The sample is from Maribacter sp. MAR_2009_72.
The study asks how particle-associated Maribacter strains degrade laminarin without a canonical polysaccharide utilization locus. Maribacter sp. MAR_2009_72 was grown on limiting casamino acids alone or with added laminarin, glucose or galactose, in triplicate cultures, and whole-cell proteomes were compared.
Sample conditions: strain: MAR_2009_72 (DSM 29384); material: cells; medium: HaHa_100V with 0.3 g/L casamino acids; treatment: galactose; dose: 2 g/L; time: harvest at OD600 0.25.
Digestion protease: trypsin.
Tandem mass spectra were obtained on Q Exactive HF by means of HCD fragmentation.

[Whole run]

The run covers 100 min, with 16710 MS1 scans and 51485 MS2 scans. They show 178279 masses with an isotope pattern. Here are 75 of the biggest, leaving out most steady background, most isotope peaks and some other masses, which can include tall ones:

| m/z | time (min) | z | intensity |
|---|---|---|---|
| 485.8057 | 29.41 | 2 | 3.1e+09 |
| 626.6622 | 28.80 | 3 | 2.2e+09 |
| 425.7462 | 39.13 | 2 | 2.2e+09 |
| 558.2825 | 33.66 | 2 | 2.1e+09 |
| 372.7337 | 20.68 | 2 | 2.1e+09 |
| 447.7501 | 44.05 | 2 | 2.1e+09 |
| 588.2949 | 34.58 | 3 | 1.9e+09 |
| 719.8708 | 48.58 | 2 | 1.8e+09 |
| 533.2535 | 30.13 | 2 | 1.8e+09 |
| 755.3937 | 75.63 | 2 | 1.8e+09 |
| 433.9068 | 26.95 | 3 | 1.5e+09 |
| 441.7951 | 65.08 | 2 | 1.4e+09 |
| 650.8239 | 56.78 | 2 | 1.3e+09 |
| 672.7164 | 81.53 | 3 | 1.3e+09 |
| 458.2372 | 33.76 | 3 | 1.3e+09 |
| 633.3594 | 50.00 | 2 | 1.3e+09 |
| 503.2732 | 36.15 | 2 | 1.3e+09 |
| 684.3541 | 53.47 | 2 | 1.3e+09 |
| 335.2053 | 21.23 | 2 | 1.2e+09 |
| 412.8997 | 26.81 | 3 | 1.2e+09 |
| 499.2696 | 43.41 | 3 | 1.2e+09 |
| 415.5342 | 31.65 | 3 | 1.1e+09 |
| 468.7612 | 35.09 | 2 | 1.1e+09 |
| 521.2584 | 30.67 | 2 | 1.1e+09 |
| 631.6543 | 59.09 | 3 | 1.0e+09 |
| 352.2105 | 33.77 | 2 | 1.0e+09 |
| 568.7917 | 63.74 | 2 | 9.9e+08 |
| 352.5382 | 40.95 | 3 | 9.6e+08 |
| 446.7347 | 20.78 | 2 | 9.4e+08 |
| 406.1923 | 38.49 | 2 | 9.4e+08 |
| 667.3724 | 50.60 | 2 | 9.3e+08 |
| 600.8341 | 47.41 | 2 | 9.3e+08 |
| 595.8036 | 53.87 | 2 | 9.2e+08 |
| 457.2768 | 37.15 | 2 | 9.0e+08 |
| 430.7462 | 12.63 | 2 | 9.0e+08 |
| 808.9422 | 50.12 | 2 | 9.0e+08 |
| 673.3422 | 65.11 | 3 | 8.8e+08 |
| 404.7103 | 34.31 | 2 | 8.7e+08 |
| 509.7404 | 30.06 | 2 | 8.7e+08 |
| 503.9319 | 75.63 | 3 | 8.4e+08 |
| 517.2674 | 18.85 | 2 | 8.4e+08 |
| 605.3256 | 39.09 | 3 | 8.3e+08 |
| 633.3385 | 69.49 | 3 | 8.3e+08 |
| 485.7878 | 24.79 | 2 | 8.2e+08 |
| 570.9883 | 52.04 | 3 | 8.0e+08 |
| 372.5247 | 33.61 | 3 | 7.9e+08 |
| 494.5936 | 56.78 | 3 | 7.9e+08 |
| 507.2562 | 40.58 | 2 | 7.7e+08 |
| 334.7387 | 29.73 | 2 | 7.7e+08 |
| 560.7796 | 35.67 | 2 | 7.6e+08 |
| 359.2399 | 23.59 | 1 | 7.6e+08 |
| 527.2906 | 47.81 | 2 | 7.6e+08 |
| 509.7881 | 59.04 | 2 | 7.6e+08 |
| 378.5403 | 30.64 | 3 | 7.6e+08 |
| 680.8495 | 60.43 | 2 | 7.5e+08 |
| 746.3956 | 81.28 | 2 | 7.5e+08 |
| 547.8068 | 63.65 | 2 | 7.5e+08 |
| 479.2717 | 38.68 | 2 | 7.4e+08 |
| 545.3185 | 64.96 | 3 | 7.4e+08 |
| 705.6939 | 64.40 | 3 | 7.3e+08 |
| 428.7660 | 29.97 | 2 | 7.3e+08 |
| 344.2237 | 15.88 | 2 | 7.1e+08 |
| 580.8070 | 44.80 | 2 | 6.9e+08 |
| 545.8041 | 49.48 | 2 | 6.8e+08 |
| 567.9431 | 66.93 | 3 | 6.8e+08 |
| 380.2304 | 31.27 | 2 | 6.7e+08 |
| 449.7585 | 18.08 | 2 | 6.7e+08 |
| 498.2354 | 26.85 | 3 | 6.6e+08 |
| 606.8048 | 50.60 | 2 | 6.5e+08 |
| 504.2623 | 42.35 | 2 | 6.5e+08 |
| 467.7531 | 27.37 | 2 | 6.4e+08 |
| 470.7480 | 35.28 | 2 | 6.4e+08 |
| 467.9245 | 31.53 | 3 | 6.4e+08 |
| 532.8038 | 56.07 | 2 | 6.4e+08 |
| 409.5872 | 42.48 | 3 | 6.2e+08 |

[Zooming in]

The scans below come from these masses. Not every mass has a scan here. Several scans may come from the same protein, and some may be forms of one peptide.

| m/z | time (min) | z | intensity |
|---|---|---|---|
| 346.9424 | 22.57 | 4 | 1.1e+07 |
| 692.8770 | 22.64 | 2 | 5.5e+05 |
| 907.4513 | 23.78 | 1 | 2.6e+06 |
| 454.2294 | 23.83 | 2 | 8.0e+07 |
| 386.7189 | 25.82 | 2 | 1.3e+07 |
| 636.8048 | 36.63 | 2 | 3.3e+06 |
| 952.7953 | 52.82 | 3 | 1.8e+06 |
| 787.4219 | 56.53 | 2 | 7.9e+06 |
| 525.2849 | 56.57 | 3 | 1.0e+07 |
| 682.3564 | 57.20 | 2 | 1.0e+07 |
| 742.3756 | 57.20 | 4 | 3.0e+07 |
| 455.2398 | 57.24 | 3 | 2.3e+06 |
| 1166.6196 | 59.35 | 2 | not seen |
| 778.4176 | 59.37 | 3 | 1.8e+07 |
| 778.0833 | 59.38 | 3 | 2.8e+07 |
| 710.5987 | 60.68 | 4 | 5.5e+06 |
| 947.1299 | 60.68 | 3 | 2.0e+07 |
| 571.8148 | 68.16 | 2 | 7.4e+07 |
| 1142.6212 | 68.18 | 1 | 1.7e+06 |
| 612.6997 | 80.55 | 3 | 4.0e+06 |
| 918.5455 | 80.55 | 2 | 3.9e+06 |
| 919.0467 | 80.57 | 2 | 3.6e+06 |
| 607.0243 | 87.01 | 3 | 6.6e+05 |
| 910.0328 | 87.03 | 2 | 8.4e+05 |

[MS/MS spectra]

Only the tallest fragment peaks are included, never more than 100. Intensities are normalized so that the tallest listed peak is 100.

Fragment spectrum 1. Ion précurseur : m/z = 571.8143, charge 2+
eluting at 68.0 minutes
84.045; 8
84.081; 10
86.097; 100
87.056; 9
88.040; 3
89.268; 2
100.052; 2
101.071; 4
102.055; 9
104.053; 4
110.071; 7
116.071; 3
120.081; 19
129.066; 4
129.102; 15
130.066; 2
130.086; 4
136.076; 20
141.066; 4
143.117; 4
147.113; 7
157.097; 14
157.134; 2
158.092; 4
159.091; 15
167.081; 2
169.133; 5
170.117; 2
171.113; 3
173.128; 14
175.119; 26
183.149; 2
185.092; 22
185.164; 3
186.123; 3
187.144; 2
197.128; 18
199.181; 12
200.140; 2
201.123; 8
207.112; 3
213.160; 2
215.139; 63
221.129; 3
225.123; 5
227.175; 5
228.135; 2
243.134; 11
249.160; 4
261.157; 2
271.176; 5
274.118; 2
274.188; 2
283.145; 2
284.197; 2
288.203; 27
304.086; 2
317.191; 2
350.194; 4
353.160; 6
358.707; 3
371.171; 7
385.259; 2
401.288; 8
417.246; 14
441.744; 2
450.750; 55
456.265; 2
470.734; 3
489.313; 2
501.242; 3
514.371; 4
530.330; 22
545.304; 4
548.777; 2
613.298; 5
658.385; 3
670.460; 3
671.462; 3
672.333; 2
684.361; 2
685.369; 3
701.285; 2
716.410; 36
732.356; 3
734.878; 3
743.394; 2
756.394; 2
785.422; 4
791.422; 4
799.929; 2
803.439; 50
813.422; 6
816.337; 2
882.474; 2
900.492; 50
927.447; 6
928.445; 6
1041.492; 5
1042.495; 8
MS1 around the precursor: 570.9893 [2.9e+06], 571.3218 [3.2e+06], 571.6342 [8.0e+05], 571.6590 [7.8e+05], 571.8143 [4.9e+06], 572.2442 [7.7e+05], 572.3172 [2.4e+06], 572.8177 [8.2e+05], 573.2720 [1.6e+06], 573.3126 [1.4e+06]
Putative peptide: ELPSWLEIR, near certain
Peak assignments: 175.119: y1; 288.203: y2; 417.246: y3; 530.330: y4; 716.410: y5; 358.707: y5 2+; 803.439: y6; 900.492: y7; 450.750: y7 2+; 243.134: b2; 613.298: b5; 158.092: y1-NH3; 271.176: y2-NH3; 350.194: y5-NH3 2+; 441.744: y7-H2O 2+; 225.123: b2-H2O; 102.055: a1; 215.139: a2; 157.097: int(PS-CO); 167.081: int(PS-H2O); 185.092: int(PS); 274.118: int(SW); 353.160: int(PSW-H2O); 371.171: int(PSW); 84.045: imm E-H2O; 86.097: imm L/I; 159.091: imm W
Probable co-eluting peptide: ILDRGEAGDNVGILLR/3 at m/z 570.99, with 227.175: b2; 401.288: y3; 514.371: y4; 670.460: y6; 927.447: b9; 1041.492: b10

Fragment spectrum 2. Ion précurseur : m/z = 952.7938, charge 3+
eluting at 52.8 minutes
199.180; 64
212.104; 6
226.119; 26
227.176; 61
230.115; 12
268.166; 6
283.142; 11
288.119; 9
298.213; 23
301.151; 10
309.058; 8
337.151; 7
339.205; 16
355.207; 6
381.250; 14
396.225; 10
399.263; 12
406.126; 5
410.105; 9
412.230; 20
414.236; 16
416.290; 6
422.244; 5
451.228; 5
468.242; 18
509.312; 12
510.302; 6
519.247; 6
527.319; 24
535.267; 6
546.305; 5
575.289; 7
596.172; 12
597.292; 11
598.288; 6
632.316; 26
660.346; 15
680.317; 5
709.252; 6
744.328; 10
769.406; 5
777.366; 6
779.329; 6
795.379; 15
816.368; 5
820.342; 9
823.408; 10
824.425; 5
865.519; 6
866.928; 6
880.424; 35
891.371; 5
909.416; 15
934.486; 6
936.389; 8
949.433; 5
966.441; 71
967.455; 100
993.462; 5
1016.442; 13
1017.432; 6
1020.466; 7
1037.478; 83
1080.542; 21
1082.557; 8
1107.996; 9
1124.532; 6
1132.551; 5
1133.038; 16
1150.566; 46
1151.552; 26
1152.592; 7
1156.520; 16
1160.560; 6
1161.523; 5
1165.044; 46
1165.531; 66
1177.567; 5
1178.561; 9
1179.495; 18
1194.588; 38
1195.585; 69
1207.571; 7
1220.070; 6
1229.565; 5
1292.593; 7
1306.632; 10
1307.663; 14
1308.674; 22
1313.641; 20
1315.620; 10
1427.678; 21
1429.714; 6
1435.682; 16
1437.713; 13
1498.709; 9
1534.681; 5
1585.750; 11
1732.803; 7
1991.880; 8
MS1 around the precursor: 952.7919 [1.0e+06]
Putative peptide: ILATQPQIEEM(ox)SANYLAGNYGYGHAK selected as M+1, near certain
Peak assignments: 355.207: y3; 412.230: y4; 575.289: y5; 632.316: y6; 795.379: y7; 909.416: y8; 966.441: y9; 1037.478: y10; 519.247: y10 2+; 1150.566: y11; 1313.641: y12; 1427.678: y13; 1498.709: y14; 1585.750: y15; 1732.803: y16; 1165.044: y21 2+; 227.176: b2; 298.213: b3; 399.263: b4; 527.319: b5; 865.519: b8; 949.433: y9-NH3; 1020.466: y10-NH3; 1107.996: y20-NH3 2+; 1133.038: y21-CH4SO 2+; 1156.520: y21-NH3 2+; 1220.070: y22-H2O 2+; 381.250: b4-H2O; 509.312: b5-H2O; 510.302: b5-NH3; 199.180: a2; 212.104: int(TQ-H2O); 226.119: int(QP); 230.115: int(TQ); 283.142: int(ATQ-H2O); 301.151: int(ATQ); 339.205: int(PQI); 406.126: int(EEM(ox)); 414.236: int(LATQ); 468.242: int(PQIE); 597.292: int(PQIEE); 744.328: int(PQIEEM(ox))

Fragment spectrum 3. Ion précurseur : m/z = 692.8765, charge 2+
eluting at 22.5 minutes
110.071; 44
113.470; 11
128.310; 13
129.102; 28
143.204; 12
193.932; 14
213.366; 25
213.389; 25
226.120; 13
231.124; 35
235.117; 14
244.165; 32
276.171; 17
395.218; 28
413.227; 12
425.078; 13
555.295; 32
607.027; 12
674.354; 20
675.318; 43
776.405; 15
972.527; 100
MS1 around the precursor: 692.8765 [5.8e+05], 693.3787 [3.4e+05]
Putative peptide: FKHPVPNDFKR, very likely
Peak assignments: 776.405: y6; 972.527: y8; 555.295: y9 2+; 276.171: b2; 413.227: b3; 395.218: b3-H2O; 235.117: int(HP); 110.071: imm H

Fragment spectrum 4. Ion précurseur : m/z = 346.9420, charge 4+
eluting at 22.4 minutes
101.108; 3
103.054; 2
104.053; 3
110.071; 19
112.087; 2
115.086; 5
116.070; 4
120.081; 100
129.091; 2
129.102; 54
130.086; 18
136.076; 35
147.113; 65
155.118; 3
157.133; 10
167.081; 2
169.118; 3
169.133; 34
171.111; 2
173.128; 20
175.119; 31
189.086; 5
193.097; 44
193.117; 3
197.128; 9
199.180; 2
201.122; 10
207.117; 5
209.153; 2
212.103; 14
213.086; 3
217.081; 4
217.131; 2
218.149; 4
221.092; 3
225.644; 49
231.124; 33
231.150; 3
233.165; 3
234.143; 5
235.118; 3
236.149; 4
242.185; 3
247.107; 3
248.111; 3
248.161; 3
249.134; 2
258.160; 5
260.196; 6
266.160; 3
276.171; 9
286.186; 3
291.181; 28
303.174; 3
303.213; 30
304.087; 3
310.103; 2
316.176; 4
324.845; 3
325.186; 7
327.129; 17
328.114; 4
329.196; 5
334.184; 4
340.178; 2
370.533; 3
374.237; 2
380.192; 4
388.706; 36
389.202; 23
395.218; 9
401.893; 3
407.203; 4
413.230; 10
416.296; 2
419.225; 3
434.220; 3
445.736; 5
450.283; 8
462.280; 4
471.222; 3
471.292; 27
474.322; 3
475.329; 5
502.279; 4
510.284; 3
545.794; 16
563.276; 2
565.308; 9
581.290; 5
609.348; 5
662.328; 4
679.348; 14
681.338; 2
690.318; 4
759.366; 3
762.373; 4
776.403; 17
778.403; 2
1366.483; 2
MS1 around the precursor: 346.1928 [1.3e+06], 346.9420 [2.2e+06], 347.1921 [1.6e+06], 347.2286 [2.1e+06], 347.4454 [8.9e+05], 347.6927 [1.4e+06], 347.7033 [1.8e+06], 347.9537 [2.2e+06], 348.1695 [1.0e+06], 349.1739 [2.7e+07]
Same neutral mass as scan 3, in a different charge state and at about the same time. The peaks in common include that scan's b2, b3 and y6.
Putative peptide: FKHPVPNDFKR, near certain
Peak assignments: 175.119: y1; 303.213: y2; 450.283: y3; 225.644: y3 2+; 565.308: y4; 679.348: y5; 340.178: y5 2+; 776.403: y6; 388.706: y6 2+; 324.845: y8 3+; 370.533: y9 3+; 276.171: b2; 413.230: b3; 207.117: b3 2+; 510.284: b4; 609.348: b5; 286.186: y2-NH3; 217.131: y3-NH3 2+; 662.328: y5-NH3; 380.192: y6-NH3 2+; 258.160: b2-H2O; 395.218: b3-H2O; 327.129: int(PND); 334.184: int(HPV); 462.280: int(KHPV); 101.108: imm K; 110.071: imm H; 112.087: imm R-NH3; 120.081: imm F

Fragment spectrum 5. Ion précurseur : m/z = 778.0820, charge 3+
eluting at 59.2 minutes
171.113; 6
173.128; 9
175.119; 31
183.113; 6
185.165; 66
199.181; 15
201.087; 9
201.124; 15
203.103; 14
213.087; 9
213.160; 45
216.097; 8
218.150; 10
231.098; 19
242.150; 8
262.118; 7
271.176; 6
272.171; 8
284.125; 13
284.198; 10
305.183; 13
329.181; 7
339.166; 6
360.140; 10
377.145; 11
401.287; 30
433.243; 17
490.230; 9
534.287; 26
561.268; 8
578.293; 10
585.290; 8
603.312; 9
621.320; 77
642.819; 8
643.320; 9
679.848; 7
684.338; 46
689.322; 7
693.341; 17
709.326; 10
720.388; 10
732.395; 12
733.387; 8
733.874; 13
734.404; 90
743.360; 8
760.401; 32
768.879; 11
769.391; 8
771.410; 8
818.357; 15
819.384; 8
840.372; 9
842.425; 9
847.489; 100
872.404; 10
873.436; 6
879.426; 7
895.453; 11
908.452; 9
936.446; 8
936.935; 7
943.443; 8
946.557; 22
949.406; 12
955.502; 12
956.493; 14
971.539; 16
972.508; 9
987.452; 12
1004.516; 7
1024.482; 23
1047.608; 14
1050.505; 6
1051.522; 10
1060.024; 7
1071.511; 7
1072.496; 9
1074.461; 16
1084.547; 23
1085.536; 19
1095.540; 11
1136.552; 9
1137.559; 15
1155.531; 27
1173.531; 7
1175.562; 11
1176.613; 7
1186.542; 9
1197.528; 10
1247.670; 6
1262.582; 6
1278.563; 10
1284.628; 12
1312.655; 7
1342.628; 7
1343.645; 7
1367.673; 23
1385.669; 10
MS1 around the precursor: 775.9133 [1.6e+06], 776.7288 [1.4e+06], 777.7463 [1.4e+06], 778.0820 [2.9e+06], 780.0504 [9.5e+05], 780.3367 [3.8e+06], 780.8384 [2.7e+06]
Putative peptide: VIADGEKEIEAETVIISTGASAK selected as M+1, near certain
Peak assignments: 218.150: y2; 305.183: y3; 433.243: y5; 534.287: y6; 621.320: y7; 734.404: y8; 847.489: y9; 946.557: y10; 1047.608: y11; 1247.670: y13; 1060.024: y21 2+; 213.160: b2; 284.198: b3; 585.290: b6; 842.425: b8; 955.502: b9; 1084.547: b10; 578.293: b11 2+; 1284.628: b12; 642.819: b12 2+; 1385.669: b13; 693.341: b13 2+; 201.124: y2-NH3; 603.312: y7-H2O; 1051.522: y21-NH3 2+; 1137.559: b11-H2O; 1367.673: b13-H2O; 684.338: b13-H2O 2+; 733.874: b14-H2O 2+; 185.165: a2; 201.087: int(EA); 203.103: int(ET-CO); 213.087: int(ET-H2O); 216.097: int(GAS); 231.098: int(ET); 643.320: b12 2+ 13C

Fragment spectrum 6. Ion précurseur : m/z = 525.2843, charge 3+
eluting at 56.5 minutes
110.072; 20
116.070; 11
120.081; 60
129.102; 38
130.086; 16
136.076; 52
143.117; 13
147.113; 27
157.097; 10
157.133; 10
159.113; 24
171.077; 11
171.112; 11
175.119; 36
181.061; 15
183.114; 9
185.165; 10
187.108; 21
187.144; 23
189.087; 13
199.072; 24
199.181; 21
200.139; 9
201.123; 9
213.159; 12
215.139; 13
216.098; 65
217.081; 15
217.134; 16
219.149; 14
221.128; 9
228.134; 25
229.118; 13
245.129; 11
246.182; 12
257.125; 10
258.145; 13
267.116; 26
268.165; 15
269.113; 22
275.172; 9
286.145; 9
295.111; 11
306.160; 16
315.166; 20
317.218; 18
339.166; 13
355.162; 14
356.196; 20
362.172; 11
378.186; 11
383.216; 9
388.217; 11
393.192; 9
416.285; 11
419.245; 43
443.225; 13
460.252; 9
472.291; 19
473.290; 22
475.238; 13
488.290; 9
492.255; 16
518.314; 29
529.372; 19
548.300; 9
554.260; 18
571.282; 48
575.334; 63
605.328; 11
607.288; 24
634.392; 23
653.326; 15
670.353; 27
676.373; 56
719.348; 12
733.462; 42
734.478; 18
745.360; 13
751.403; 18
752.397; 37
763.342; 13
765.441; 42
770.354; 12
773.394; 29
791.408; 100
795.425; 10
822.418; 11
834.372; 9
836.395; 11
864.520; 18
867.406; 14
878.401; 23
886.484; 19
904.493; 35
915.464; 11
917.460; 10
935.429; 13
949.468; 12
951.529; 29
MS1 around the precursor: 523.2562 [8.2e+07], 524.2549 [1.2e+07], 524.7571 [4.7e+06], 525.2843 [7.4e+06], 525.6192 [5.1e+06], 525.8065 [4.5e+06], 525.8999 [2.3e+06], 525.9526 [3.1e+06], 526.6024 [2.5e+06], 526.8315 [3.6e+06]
Putative peptide: SQVQQVLDTGVLMR, near certain
Peak assignments: 175.119: y1; 306.160: y2; 419.245: y3; 518.314: y4; 575.334: y5; 791.408: y7; 904.493: y8; 216.098: b2; 315.166: b3; 443.225: b4; 571.282: b5; 670.353: b6; 773.394: y7-H2O; 886.484: y8-H2O; 199.072: b2-NH3; 554.260: b5-NH3; 653.326: b6-NH3; 258.145: int(TGV); 356.196: int(QVQ)

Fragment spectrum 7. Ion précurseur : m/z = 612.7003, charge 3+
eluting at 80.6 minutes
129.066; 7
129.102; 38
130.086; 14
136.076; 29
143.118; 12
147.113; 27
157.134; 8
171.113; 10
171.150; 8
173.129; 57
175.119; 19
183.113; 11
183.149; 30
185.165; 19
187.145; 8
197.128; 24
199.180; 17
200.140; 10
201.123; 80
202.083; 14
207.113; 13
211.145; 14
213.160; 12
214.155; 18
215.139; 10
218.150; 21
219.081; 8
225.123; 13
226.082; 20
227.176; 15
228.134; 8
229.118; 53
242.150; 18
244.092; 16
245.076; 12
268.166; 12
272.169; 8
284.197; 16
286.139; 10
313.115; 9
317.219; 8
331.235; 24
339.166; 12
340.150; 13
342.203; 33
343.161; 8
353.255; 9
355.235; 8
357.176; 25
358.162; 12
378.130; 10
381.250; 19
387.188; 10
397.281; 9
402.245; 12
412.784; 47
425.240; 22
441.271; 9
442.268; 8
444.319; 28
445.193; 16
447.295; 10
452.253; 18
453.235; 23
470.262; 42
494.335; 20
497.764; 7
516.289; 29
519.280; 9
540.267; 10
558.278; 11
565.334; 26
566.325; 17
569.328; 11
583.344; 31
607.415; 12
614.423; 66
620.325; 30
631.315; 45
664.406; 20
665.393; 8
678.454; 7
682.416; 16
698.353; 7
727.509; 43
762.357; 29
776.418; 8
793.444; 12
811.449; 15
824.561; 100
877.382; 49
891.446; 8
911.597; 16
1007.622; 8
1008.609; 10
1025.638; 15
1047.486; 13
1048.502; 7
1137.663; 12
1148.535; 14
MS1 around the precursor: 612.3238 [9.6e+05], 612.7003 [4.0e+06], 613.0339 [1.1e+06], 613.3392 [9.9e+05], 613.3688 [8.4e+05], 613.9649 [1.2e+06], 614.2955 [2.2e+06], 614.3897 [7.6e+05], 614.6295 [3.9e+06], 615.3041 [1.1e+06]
Putative peptide: QLDIIVENSPLGIILAK, near certain
Peak assignments: 147.113: y1; 218.150: y2; 331.235: y3; 444.319: y4; 614.423: y6; 727.509: y7; 824.561: y8; 412.784: y8 2+; 911.597: y9; 1025.638: y10; 242.150: b2; 357.176: b3; 470.262: b4; 583.344: b5; 682.416: b6; 811.449: b7; 129.102: y1-H2O; 130.086: y1-NH3; 200.140: y2-H2O; 201.123: y2-NH3; 447.295: y9-H2O 2+; 1007.622: y10-H2O; 1008.609: y10-NH3; 1137.663: y11-NH3; 569.328: y11-NH3 2+; 225.123: b2-NH3; 339.166: b3-H2O; 340.150: b3-NH3; 452.253: b4-H2O; 453.235: b4-NH3; 565.334: b5-H2O; 566.325: b5-NH3; 664.406: b6-H2O; 665.393: b6-NH3; 793.444: b7-H2O; 214.155: a2; 442.268: a4; 143.118: int(LG-CO); 171.113: int(LG); 183.149: int(PL-CO); 185.165: int(IV-CO); 199.180: int(II-CO); 202.083: int(NS); 211.145: int(PL); 213.160: int(IV); 226.082: int(EN-H2O); 227.176: int(II); 229.118: int(LD); 244.092: int(EN); 268.166: int(PLG); 284.197: int(LGI); 342.203: int(LDI); 343.161: int(VEN); 381.250: int(PLGI); 397.281: int(LGII); 441.271: int(DIIV); 494.335: int(PLGII); 607.415: int(PLGIIL)

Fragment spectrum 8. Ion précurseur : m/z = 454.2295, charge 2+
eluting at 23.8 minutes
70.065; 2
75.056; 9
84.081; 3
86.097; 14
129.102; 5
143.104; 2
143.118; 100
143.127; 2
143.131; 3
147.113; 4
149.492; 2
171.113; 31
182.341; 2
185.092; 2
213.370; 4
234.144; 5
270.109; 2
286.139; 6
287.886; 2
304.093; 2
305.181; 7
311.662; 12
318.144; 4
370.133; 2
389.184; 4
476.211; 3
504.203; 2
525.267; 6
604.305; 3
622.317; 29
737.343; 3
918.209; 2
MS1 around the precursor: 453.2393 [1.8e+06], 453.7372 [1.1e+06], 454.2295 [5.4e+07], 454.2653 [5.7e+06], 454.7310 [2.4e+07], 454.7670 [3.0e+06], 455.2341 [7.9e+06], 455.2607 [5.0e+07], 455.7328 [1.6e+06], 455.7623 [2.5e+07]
Putative peptide: GIDPGYASK, near certain
Peak assignments: 147.113: y1; 234.144: y2; 305.181: y3; 525.267: y5; 622.317: y6; 311.662: y6 2+; 737.343: y7; 171.113: b2; 286.139: b3; 129.102: y1-H2O; 604.305: y6-H2O; 143.118: a2; 270.109: int(DPG); 318.144: int(PGY); 389.184: int(PGYA); 476.211: int(PGYAS); 70.065: imm P; 84.081: imm K-NH3; 86.097: imm L/I

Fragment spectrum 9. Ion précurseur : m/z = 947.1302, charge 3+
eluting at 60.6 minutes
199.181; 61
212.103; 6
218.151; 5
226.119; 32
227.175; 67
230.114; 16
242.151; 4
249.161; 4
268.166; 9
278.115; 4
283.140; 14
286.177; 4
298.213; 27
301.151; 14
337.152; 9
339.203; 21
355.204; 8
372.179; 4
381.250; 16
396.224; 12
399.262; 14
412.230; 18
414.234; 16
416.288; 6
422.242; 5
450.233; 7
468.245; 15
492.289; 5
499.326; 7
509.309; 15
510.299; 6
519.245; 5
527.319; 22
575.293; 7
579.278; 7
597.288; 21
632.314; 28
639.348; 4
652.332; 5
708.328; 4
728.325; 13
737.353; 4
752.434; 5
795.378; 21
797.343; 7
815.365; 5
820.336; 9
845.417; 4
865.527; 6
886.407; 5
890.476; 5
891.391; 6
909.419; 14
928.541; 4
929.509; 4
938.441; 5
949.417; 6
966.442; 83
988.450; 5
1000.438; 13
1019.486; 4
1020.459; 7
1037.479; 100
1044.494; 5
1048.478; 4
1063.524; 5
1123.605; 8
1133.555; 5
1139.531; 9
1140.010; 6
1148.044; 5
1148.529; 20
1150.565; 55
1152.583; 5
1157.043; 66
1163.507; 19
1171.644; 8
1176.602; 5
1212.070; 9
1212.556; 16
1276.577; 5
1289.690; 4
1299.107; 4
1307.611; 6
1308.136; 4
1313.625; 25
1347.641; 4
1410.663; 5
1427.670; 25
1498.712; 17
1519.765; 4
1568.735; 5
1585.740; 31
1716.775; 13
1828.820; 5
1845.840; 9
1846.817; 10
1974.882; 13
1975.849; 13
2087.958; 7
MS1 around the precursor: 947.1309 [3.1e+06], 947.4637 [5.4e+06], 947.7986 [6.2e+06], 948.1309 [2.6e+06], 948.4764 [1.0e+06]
Putative peptide: ILATQPQIEEMSANYLAGNYGYGHAK, near certain
Peak assignments: 218.151: y2; 355.204: y3; 412.230: y4; 575.293: y5; 632.314: y6; 795.378: y7; 909.419: y8; 966.442: y9; 1037.479: y10; 519.245: y10 2+; 1150.565: y11; 1313.625: y12; 1427.670: y13; 1498.712: y14; 1585.740: y15; 1716.775: y16; 1845.840: y17; 1974.882: y18; 2087.958: y19; 1044.494: y19 2+; 1157.043: y21 2+; 227.175: b2; 298.213: b3; 399.262: b4; 527.319: b5; 752.434: b7; 865.527: b8; 1123.605: b10; 949.417: y9-NH3; 1020.459: y10-NH3; 1133.555: y11-NH3; 1410.663: y13-NH3; 1568.735: y15-NH3; 1828.820: y17-NH3; 1148.044: y21-H2O 2+; 1148.529: y21-NH3 2+; 1212.070: y22-H2O 2+; 1212.556: y22-NH3 2+; 381.250: b4-H2O; 509.309: b5-H2O; 510.299: b5-NH3; 199.181: a2; 499.326: a5; 212.103: int(TQ-H2O); 226.119: int(QP); 230.114: int(TQ); 242.151: int(QI); 268.166: int(LAT-H2O); 278.115: int(NY); 283.140: int(ATQ-H2O); 286.177: int(LAT); 301.151: int(ATQ); 339.203: int(PQI); 372.179: int(IEE); 414.234: int(LATQ); 468.245: int(PQIE); 597.288: int(PQIEE); 728.325: int(PQIEEM)

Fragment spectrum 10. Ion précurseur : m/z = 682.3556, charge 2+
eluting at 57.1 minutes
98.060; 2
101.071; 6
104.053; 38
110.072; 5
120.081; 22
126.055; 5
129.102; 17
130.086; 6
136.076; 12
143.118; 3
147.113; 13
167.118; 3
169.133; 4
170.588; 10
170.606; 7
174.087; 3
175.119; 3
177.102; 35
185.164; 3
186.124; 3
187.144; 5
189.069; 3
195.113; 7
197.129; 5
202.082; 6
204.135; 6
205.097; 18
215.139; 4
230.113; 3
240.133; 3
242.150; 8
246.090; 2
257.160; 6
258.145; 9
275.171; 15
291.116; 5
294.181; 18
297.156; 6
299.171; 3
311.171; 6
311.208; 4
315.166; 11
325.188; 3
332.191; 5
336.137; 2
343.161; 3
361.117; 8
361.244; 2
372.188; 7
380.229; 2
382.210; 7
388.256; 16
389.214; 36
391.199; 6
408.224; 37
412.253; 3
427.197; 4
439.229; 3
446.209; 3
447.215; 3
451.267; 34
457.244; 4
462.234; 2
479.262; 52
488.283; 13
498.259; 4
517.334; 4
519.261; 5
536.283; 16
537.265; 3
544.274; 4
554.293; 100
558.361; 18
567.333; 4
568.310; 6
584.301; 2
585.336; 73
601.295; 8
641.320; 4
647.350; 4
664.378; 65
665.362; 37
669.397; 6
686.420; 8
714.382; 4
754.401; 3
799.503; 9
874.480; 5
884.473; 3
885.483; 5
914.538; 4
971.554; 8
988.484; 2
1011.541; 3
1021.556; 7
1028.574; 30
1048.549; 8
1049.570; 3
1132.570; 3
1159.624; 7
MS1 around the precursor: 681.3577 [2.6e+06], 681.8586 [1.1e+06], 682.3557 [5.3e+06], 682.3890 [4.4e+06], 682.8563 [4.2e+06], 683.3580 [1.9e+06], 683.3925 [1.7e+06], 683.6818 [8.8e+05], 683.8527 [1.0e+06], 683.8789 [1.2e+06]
Putative peptide: GFMGGDIQGIIQK, near certain
Peak assignments: 147.113: y1; 275.171: y2; 388.256: y3; 558.361: y5; 686.420: y6; 799.503: y7; 914.538: y8; 971.554: y9; 1028.574: y10; 1159.624: y11; 205.097: b2; 336.137: b3; 129.102: y1-H2O; 130.086: y1-NH3; 257.160: y2-H2O; 258.145: y2-NH3; 669.397: y6-NH3; 1011.541: y10-NH3; 177.102: a2; 246.090: int(MGG); 299.171: int(IQG); 343.161: int(GGDI); 361.117: int(MGGD); 412.253: int(IQGI); 101.071: imm Q; 104.053: imm M; 120.081: imm F

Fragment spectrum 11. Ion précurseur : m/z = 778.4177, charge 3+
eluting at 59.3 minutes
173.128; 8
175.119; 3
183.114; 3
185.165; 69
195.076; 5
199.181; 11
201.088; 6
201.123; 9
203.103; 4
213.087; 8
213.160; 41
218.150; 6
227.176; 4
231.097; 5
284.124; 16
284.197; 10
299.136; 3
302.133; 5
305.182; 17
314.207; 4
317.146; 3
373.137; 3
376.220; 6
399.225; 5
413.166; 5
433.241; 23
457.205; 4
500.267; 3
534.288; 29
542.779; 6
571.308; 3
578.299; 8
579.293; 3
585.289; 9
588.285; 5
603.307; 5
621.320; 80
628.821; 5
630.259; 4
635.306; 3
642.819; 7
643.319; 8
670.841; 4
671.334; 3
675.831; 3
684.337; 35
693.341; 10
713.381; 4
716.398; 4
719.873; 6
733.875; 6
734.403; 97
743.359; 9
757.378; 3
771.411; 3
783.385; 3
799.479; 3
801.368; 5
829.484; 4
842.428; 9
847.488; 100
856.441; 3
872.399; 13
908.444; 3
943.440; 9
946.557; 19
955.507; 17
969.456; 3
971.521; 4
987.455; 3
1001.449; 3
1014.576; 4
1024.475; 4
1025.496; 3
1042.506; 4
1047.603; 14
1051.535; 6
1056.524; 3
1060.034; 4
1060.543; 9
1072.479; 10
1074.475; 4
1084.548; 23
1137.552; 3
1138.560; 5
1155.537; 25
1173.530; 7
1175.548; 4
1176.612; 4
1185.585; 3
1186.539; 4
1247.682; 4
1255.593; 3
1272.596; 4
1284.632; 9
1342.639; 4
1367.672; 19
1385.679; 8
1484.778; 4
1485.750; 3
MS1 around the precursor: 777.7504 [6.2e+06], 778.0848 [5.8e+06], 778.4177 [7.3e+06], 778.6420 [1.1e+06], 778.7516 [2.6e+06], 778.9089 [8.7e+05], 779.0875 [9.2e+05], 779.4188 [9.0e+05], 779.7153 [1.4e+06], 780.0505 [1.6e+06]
Putative peptide: VIADGEKEIEAETVIISTGASAK selected as M+2, near certain
Peak assignments: 218.150: y2; 305.182: y3; 376.220: y4; 433.241: y5; 534.288: y6; 621.320: y7; 734.403: y8; 847.488: y9; 946.557: y10; 1047.603: y11; 1247.682: y13; 1060.034: y21 2+; 213.160: b2; 284.197: b3; 399.225: b4; 585.289: b6; 713.381: b7; 842.428: b8; 955.507: b9; 1084.548: b10; 542.779: b10 2+; 578.299: b11 2+; 1284.632: b12; 642.819: b12 2+; 1385.679: b13; 693.341: b13 2+; 201.123: y2-NH3; 603.307: y7-H2O; 716.398: y8-H2O; 829.484: y9-H2O; 1051.535: y21-NH3 2+; 1138.560: b11-NH3; 1367.672: b13-H2O; 684.337: b13-H2O 2+; 733.875: b14-H2O 2+; 185.165: a2; 199.181: int(II-CO); 201.088: int(EA); 203.103: int(ET-CO); 213.087: int(ET-H2O); 227.176: int(II); 231.097: int(ET); 284.124: int(AET-H2O); 302.133: int(AET); 314.207: int(TVI); 317.146: int(STGA); 373.137: int(ADGE); 500.267: int(EKEI); 643.319: b12 2+ 13C; 1060.543: y21 2+ 13C

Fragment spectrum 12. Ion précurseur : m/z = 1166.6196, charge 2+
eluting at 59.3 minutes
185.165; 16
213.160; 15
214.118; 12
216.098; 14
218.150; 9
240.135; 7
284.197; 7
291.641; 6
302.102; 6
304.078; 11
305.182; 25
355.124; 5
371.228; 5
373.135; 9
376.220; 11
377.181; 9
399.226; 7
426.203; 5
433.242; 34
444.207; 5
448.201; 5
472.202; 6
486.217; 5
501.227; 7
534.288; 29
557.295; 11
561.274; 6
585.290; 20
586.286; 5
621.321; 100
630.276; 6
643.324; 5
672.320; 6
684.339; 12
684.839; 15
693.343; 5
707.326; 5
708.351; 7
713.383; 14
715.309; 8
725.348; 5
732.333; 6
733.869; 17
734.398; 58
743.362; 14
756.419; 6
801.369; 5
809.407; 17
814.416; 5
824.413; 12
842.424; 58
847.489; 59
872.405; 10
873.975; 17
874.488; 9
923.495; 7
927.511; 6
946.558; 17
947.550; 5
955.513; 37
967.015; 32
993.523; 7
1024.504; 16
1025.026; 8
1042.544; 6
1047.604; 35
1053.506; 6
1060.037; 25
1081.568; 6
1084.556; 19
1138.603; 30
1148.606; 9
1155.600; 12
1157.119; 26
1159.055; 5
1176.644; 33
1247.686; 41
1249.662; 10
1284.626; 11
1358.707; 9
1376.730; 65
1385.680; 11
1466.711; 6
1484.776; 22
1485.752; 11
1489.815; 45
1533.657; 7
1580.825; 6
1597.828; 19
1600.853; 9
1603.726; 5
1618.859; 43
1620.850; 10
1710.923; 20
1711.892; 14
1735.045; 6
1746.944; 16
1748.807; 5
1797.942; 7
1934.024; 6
Putative peptide: VIADGEKEIEAETVIISTGASAK selected as M+1, near certain
Peak assignments: 218.150: y2; 305.182: y3; 376.220: y4; 433.242: y5; 534.288: y6; 621.321: y7; 734.398: y8; 847.489: y9; 946.558: y10; 1047.604: y11; 1176.644: y12; 1247.686: y13; 1376.730: y14; 1489.815: y15; 1618.859: y16; 1746.944: y17; 873.975: y17 2+; 967.015: y19 2+; 1060.037: y21 2+; 213.160: b2; 284.197: b3; 399.226: b4; 585.290: b6; 713.383: b7; 842.424: b8; 955.513: b9; 1084.556: b10; 1155.600: b11; 1284.626: b12; 1385.680: b13; 693.343: b13 2+; 1597.828: b15; 1710.923: b16; 1797.942: b17; 1358.707: y14-H2O; 1600.853: y16-H2O; 824.413: b8-H2O; 684.339: b13-H2O 2+; 684.839: b13-NH3 2+; 733.869: b14-H2O 2+; 1580.825: b15-NH3; 185.165: a2; 371.228: a4; 557.295: a6; 927.511: a9; 1157.119: prec-H2O 2+; 216.098: int(GAS); 373.135: int(ADGE); 444.207: int(GEKE)

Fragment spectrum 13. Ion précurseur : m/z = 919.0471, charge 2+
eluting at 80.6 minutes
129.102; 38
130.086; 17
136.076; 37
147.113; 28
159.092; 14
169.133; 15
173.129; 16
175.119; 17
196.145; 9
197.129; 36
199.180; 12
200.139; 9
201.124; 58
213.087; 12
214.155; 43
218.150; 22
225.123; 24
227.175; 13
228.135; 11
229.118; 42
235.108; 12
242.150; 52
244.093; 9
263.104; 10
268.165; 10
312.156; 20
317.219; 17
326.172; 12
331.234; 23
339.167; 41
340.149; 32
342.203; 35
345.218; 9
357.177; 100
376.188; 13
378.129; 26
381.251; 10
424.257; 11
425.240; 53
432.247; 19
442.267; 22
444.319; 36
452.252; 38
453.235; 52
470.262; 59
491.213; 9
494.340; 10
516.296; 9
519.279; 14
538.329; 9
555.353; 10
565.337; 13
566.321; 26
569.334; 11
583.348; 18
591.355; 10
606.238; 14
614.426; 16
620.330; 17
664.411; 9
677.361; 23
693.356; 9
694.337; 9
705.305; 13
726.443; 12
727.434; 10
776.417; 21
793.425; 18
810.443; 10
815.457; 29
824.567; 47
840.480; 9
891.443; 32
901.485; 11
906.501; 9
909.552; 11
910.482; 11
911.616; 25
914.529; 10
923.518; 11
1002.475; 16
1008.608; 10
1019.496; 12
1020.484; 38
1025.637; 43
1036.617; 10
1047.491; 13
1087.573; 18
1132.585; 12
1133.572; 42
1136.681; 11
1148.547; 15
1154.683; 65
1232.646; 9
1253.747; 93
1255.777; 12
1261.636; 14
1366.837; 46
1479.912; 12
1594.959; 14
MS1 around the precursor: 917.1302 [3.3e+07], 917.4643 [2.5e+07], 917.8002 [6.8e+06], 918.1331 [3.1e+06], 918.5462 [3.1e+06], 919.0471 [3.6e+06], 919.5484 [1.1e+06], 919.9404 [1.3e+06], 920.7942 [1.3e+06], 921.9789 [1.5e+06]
Putative peptide: QLDIIVENSPLGIILAK selected as M+1, near certain
Peak assignments: 147.113: y1; 218.150: y2; 331.234: y3; 444.319: y4; 614.426: y6; 824.567: y8; 1025.637: y10; 1154.683: y11; 1253.747: y12; 1366.837: y13; 1479.912: y14; 242.150: b2; 357.177: b3; 470.262: b4; 583.348: b5; 129.102: y1-H2O; 130.086: y1-NH3; 200.139: y2-H2O; 201.124: y2-NH3; 1008.608: y10-NH3; 569.334: y11-NH3 2+; 225.123: b2-NH3; 339.167: b3-H2O; 340.149: b3-NH3; 452.252: b4-H2O; 453.235: b4-NH3; 565.337: b5-H2O; 566.321: b5-NH3; 214.155: a2; 442.267: a4; 555.353: a5; 199.180: int(II-CO); 227.175: int(II); 229.118: int(LD); 244.093: int(EN); 268.165: int(PLG); 342.203: int(LDI); 381.251: int(PLGI)

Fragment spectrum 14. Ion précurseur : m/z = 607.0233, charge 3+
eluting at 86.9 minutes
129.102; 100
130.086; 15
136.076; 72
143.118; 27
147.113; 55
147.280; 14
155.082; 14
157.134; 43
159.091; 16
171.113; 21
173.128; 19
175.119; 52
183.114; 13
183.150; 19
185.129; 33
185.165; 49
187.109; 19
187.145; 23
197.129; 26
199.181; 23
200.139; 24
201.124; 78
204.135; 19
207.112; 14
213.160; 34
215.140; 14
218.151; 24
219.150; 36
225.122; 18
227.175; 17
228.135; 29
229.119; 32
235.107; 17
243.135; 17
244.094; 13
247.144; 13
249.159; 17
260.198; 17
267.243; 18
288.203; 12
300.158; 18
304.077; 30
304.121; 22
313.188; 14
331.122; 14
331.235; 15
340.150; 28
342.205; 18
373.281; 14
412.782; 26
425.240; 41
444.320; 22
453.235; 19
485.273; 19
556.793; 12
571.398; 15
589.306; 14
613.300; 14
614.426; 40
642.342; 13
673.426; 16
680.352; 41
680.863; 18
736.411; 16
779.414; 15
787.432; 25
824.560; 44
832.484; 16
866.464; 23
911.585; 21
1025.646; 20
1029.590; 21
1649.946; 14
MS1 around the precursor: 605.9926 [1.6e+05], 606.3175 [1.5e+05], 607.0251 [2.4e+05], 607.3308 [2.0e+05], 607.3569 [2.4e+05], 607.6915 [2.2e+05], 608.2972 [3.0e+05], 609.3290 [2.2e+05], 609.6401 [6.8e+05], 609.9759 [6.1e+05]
Compared with scan 7, the neutral mass is about 17.03 Da lighter. Recurring here: that scan's y2, y3, y4, y6, y8, y8 2+, y9 and y10. Shifted by that mass: scan 7's b2 to 225.122, b3 to 340.150, b4 to 453.235.
Putative peptide: (pyro)-QLDIIVENSPLGIILAK, near certain
Peak assignments: 147.113: y1; 218.151: y2; 331.235: y3; 444.320: y4; 614.426: y6; 824.560: y8; 412.782: y8 2+; 911.585: y9; 1025.646: y10; 225.122: b2; 340.150: b3; 453.235: b4; 129.102: y1-H2O; 130.086: y1-NH3; 200.139: y2-H2O; 201.124: y2-NH3; 207.112: b2-H2O; 197.129: a2; 425.240: a4; 331.122: int(ENS); 342.205: int(LDI)

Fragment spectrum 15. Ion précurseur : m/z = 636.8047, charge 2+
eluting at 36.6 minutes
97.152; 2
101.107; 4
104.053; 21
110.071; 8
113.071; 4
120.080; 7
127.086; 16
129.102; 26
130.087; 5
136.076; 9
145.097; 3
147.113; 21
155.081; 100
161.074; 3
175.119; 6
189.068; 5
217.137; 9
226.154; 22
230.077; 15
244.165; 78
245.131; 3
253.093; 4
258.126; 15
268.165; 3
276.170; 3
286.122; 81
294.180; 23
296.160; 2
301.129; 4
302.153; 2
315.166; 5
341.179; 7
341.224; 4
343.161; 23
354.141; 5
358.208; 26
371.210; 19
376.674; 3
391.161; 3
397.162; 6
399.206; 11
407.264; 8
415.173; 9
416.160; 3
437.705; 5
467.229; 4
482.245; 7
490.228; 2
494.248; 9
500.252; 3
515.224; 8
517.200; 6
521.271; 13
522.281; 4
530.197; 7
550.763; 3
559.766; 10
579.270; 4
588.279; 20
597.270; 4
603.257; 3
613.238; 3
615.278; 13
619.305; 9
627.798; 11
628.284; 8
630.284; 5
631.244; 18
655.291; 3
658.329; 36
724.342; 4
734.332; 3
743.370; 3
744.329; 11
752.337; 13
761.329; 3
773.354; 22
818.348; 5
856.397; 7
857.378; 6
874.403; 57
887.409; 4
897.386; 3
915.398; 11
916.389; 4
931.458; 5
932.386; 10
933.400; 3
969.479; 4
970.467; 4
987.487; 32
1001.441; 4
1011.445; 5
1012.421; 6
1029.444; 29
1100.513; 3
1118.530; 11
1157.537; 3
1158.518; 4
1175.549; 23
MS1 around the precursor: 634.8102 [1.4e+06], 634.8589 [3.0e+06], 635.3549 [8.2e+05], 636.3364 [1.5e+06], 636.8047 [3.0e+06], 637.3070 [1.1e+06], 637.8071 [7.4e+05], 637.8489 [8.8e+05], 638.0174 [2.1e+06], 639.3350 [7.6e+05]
Putative peptide: PGMLTDHYNPK, near certain
Peak assignments: 147.113: y1; 244.165: y2; 358.208: y3; 521.271: y4; 658.329: y5; 773.354: y6; 874.403: y7; 437.705: y7 2+; 987.487: y8; 494.248: y8 2+; 1118.530: y9; 559.766: y9 2+; 1175.549: y10; 588.279: y10 2+; 155.081: b2; 286.122: b3; 399.206: b4; 500.252: b5; 615.278: b6; 752.337: b7; 376.674: b7 2+; 915.398: b8; 1029.444: b9; 515.224: b9 2+; 129.102: y1-H2O; 130.087: y1-NH3; 226.154: y2-H2O; 341.179: y3-NH3; 856.397: y7-H2O; 857.378: y7-NH3; 969.479: y8-H2O; 970.467: y8-NH3; 1100.513: y9-H2O; 550.763: y9-H2O 2+; 1157.537: y10-H2O; 1158.518: y10-NH3; 579.270: y10-H2O 2+; 482.245: b5-H2O; 597.270: b6-H2O; 734.332: b7-H2O; 897.386: b8-H2O; 1012.421: b9-NH3; 127.086: a2; 258.126: a3; 371.210: a4; 724.342: a7; 887.409: a8; 627.798: prec-H2O 2+; 161.074: int(GM-CO); 189.068: int(GM); 217.137: int(ML-CO); 245.131: int(ML); 253.093: int(DH); 301.129: int(HY); 302.153: int(GML); 354.141: int(TDH); 415.173: int(HYN); 517.200: int(TDHY); 530.197: int(DHYN); 101.107: imm K; 104.053: imm M; 110.071: imm H; 136.076: imm Y

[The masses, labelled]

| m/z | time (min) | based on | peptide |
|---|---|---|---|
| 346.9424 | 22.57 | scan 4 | FKHPVPNDFKR |
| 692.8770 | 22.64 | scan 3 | FKHPVPNDFKR |
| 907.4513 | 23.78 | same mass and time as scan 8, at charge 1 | GIDPGYASK |
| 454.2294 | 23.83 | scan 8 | GIDPGYASK |
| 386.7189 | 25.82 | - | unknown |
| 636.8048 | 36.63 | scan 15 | PGMLTDHYNPK |
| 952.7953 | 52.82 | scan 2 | ILATQPQIEEM(ox)SANYLAGNYGYGHAK selected as M+1 |
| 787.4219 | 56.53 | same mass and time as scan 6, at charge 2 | SQVQQVLDTGVLMR |
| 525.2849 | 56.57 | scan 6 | SQVQQVLDTGVLMR |
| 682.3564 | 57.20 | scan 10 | GFMGGDIQGIIQK |
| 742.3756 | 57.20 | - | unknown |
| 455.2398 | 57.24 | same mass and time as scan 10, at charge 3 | GFMGGDIQGIIQK |
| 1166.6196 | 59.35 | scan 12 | VIADGEKEIEAETVIISTGASAK selected as M+1 |
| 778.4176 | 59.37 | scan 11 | VIADGEKEIEAETVIISTGASAK selected as M+2 |
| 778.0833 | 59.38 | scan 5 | VIADGEKEIEAETVIISTGASAK selected as M+1 |
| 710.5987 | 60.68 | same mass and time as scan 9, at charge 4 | ILATQPQIEEMSANYLAGNYGYGHAK |
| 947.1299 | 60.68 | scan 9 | ILATQPQIEEMSANYLAGNYGYGHAK |
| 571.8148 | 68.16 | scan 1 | ELPSWLEIR |
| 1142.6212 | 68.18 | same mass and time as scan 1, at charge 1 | ELPSWLEIR |
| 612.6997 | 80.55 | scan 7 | QLDIIVENSPLGIILAK |
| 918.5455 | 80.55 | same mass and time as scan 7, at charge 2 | QLDIIVENSPLGIILAK |
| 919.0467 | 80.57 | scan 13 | QLDIIVENSPLGIILAK selected as M+1 |
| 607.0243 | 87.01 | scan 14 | (pyro)-QLDIIVENSPLGIILAK |
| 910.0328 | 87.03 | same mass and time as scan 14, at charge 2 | (pyro)-QLDIIVENSPLGIILAK |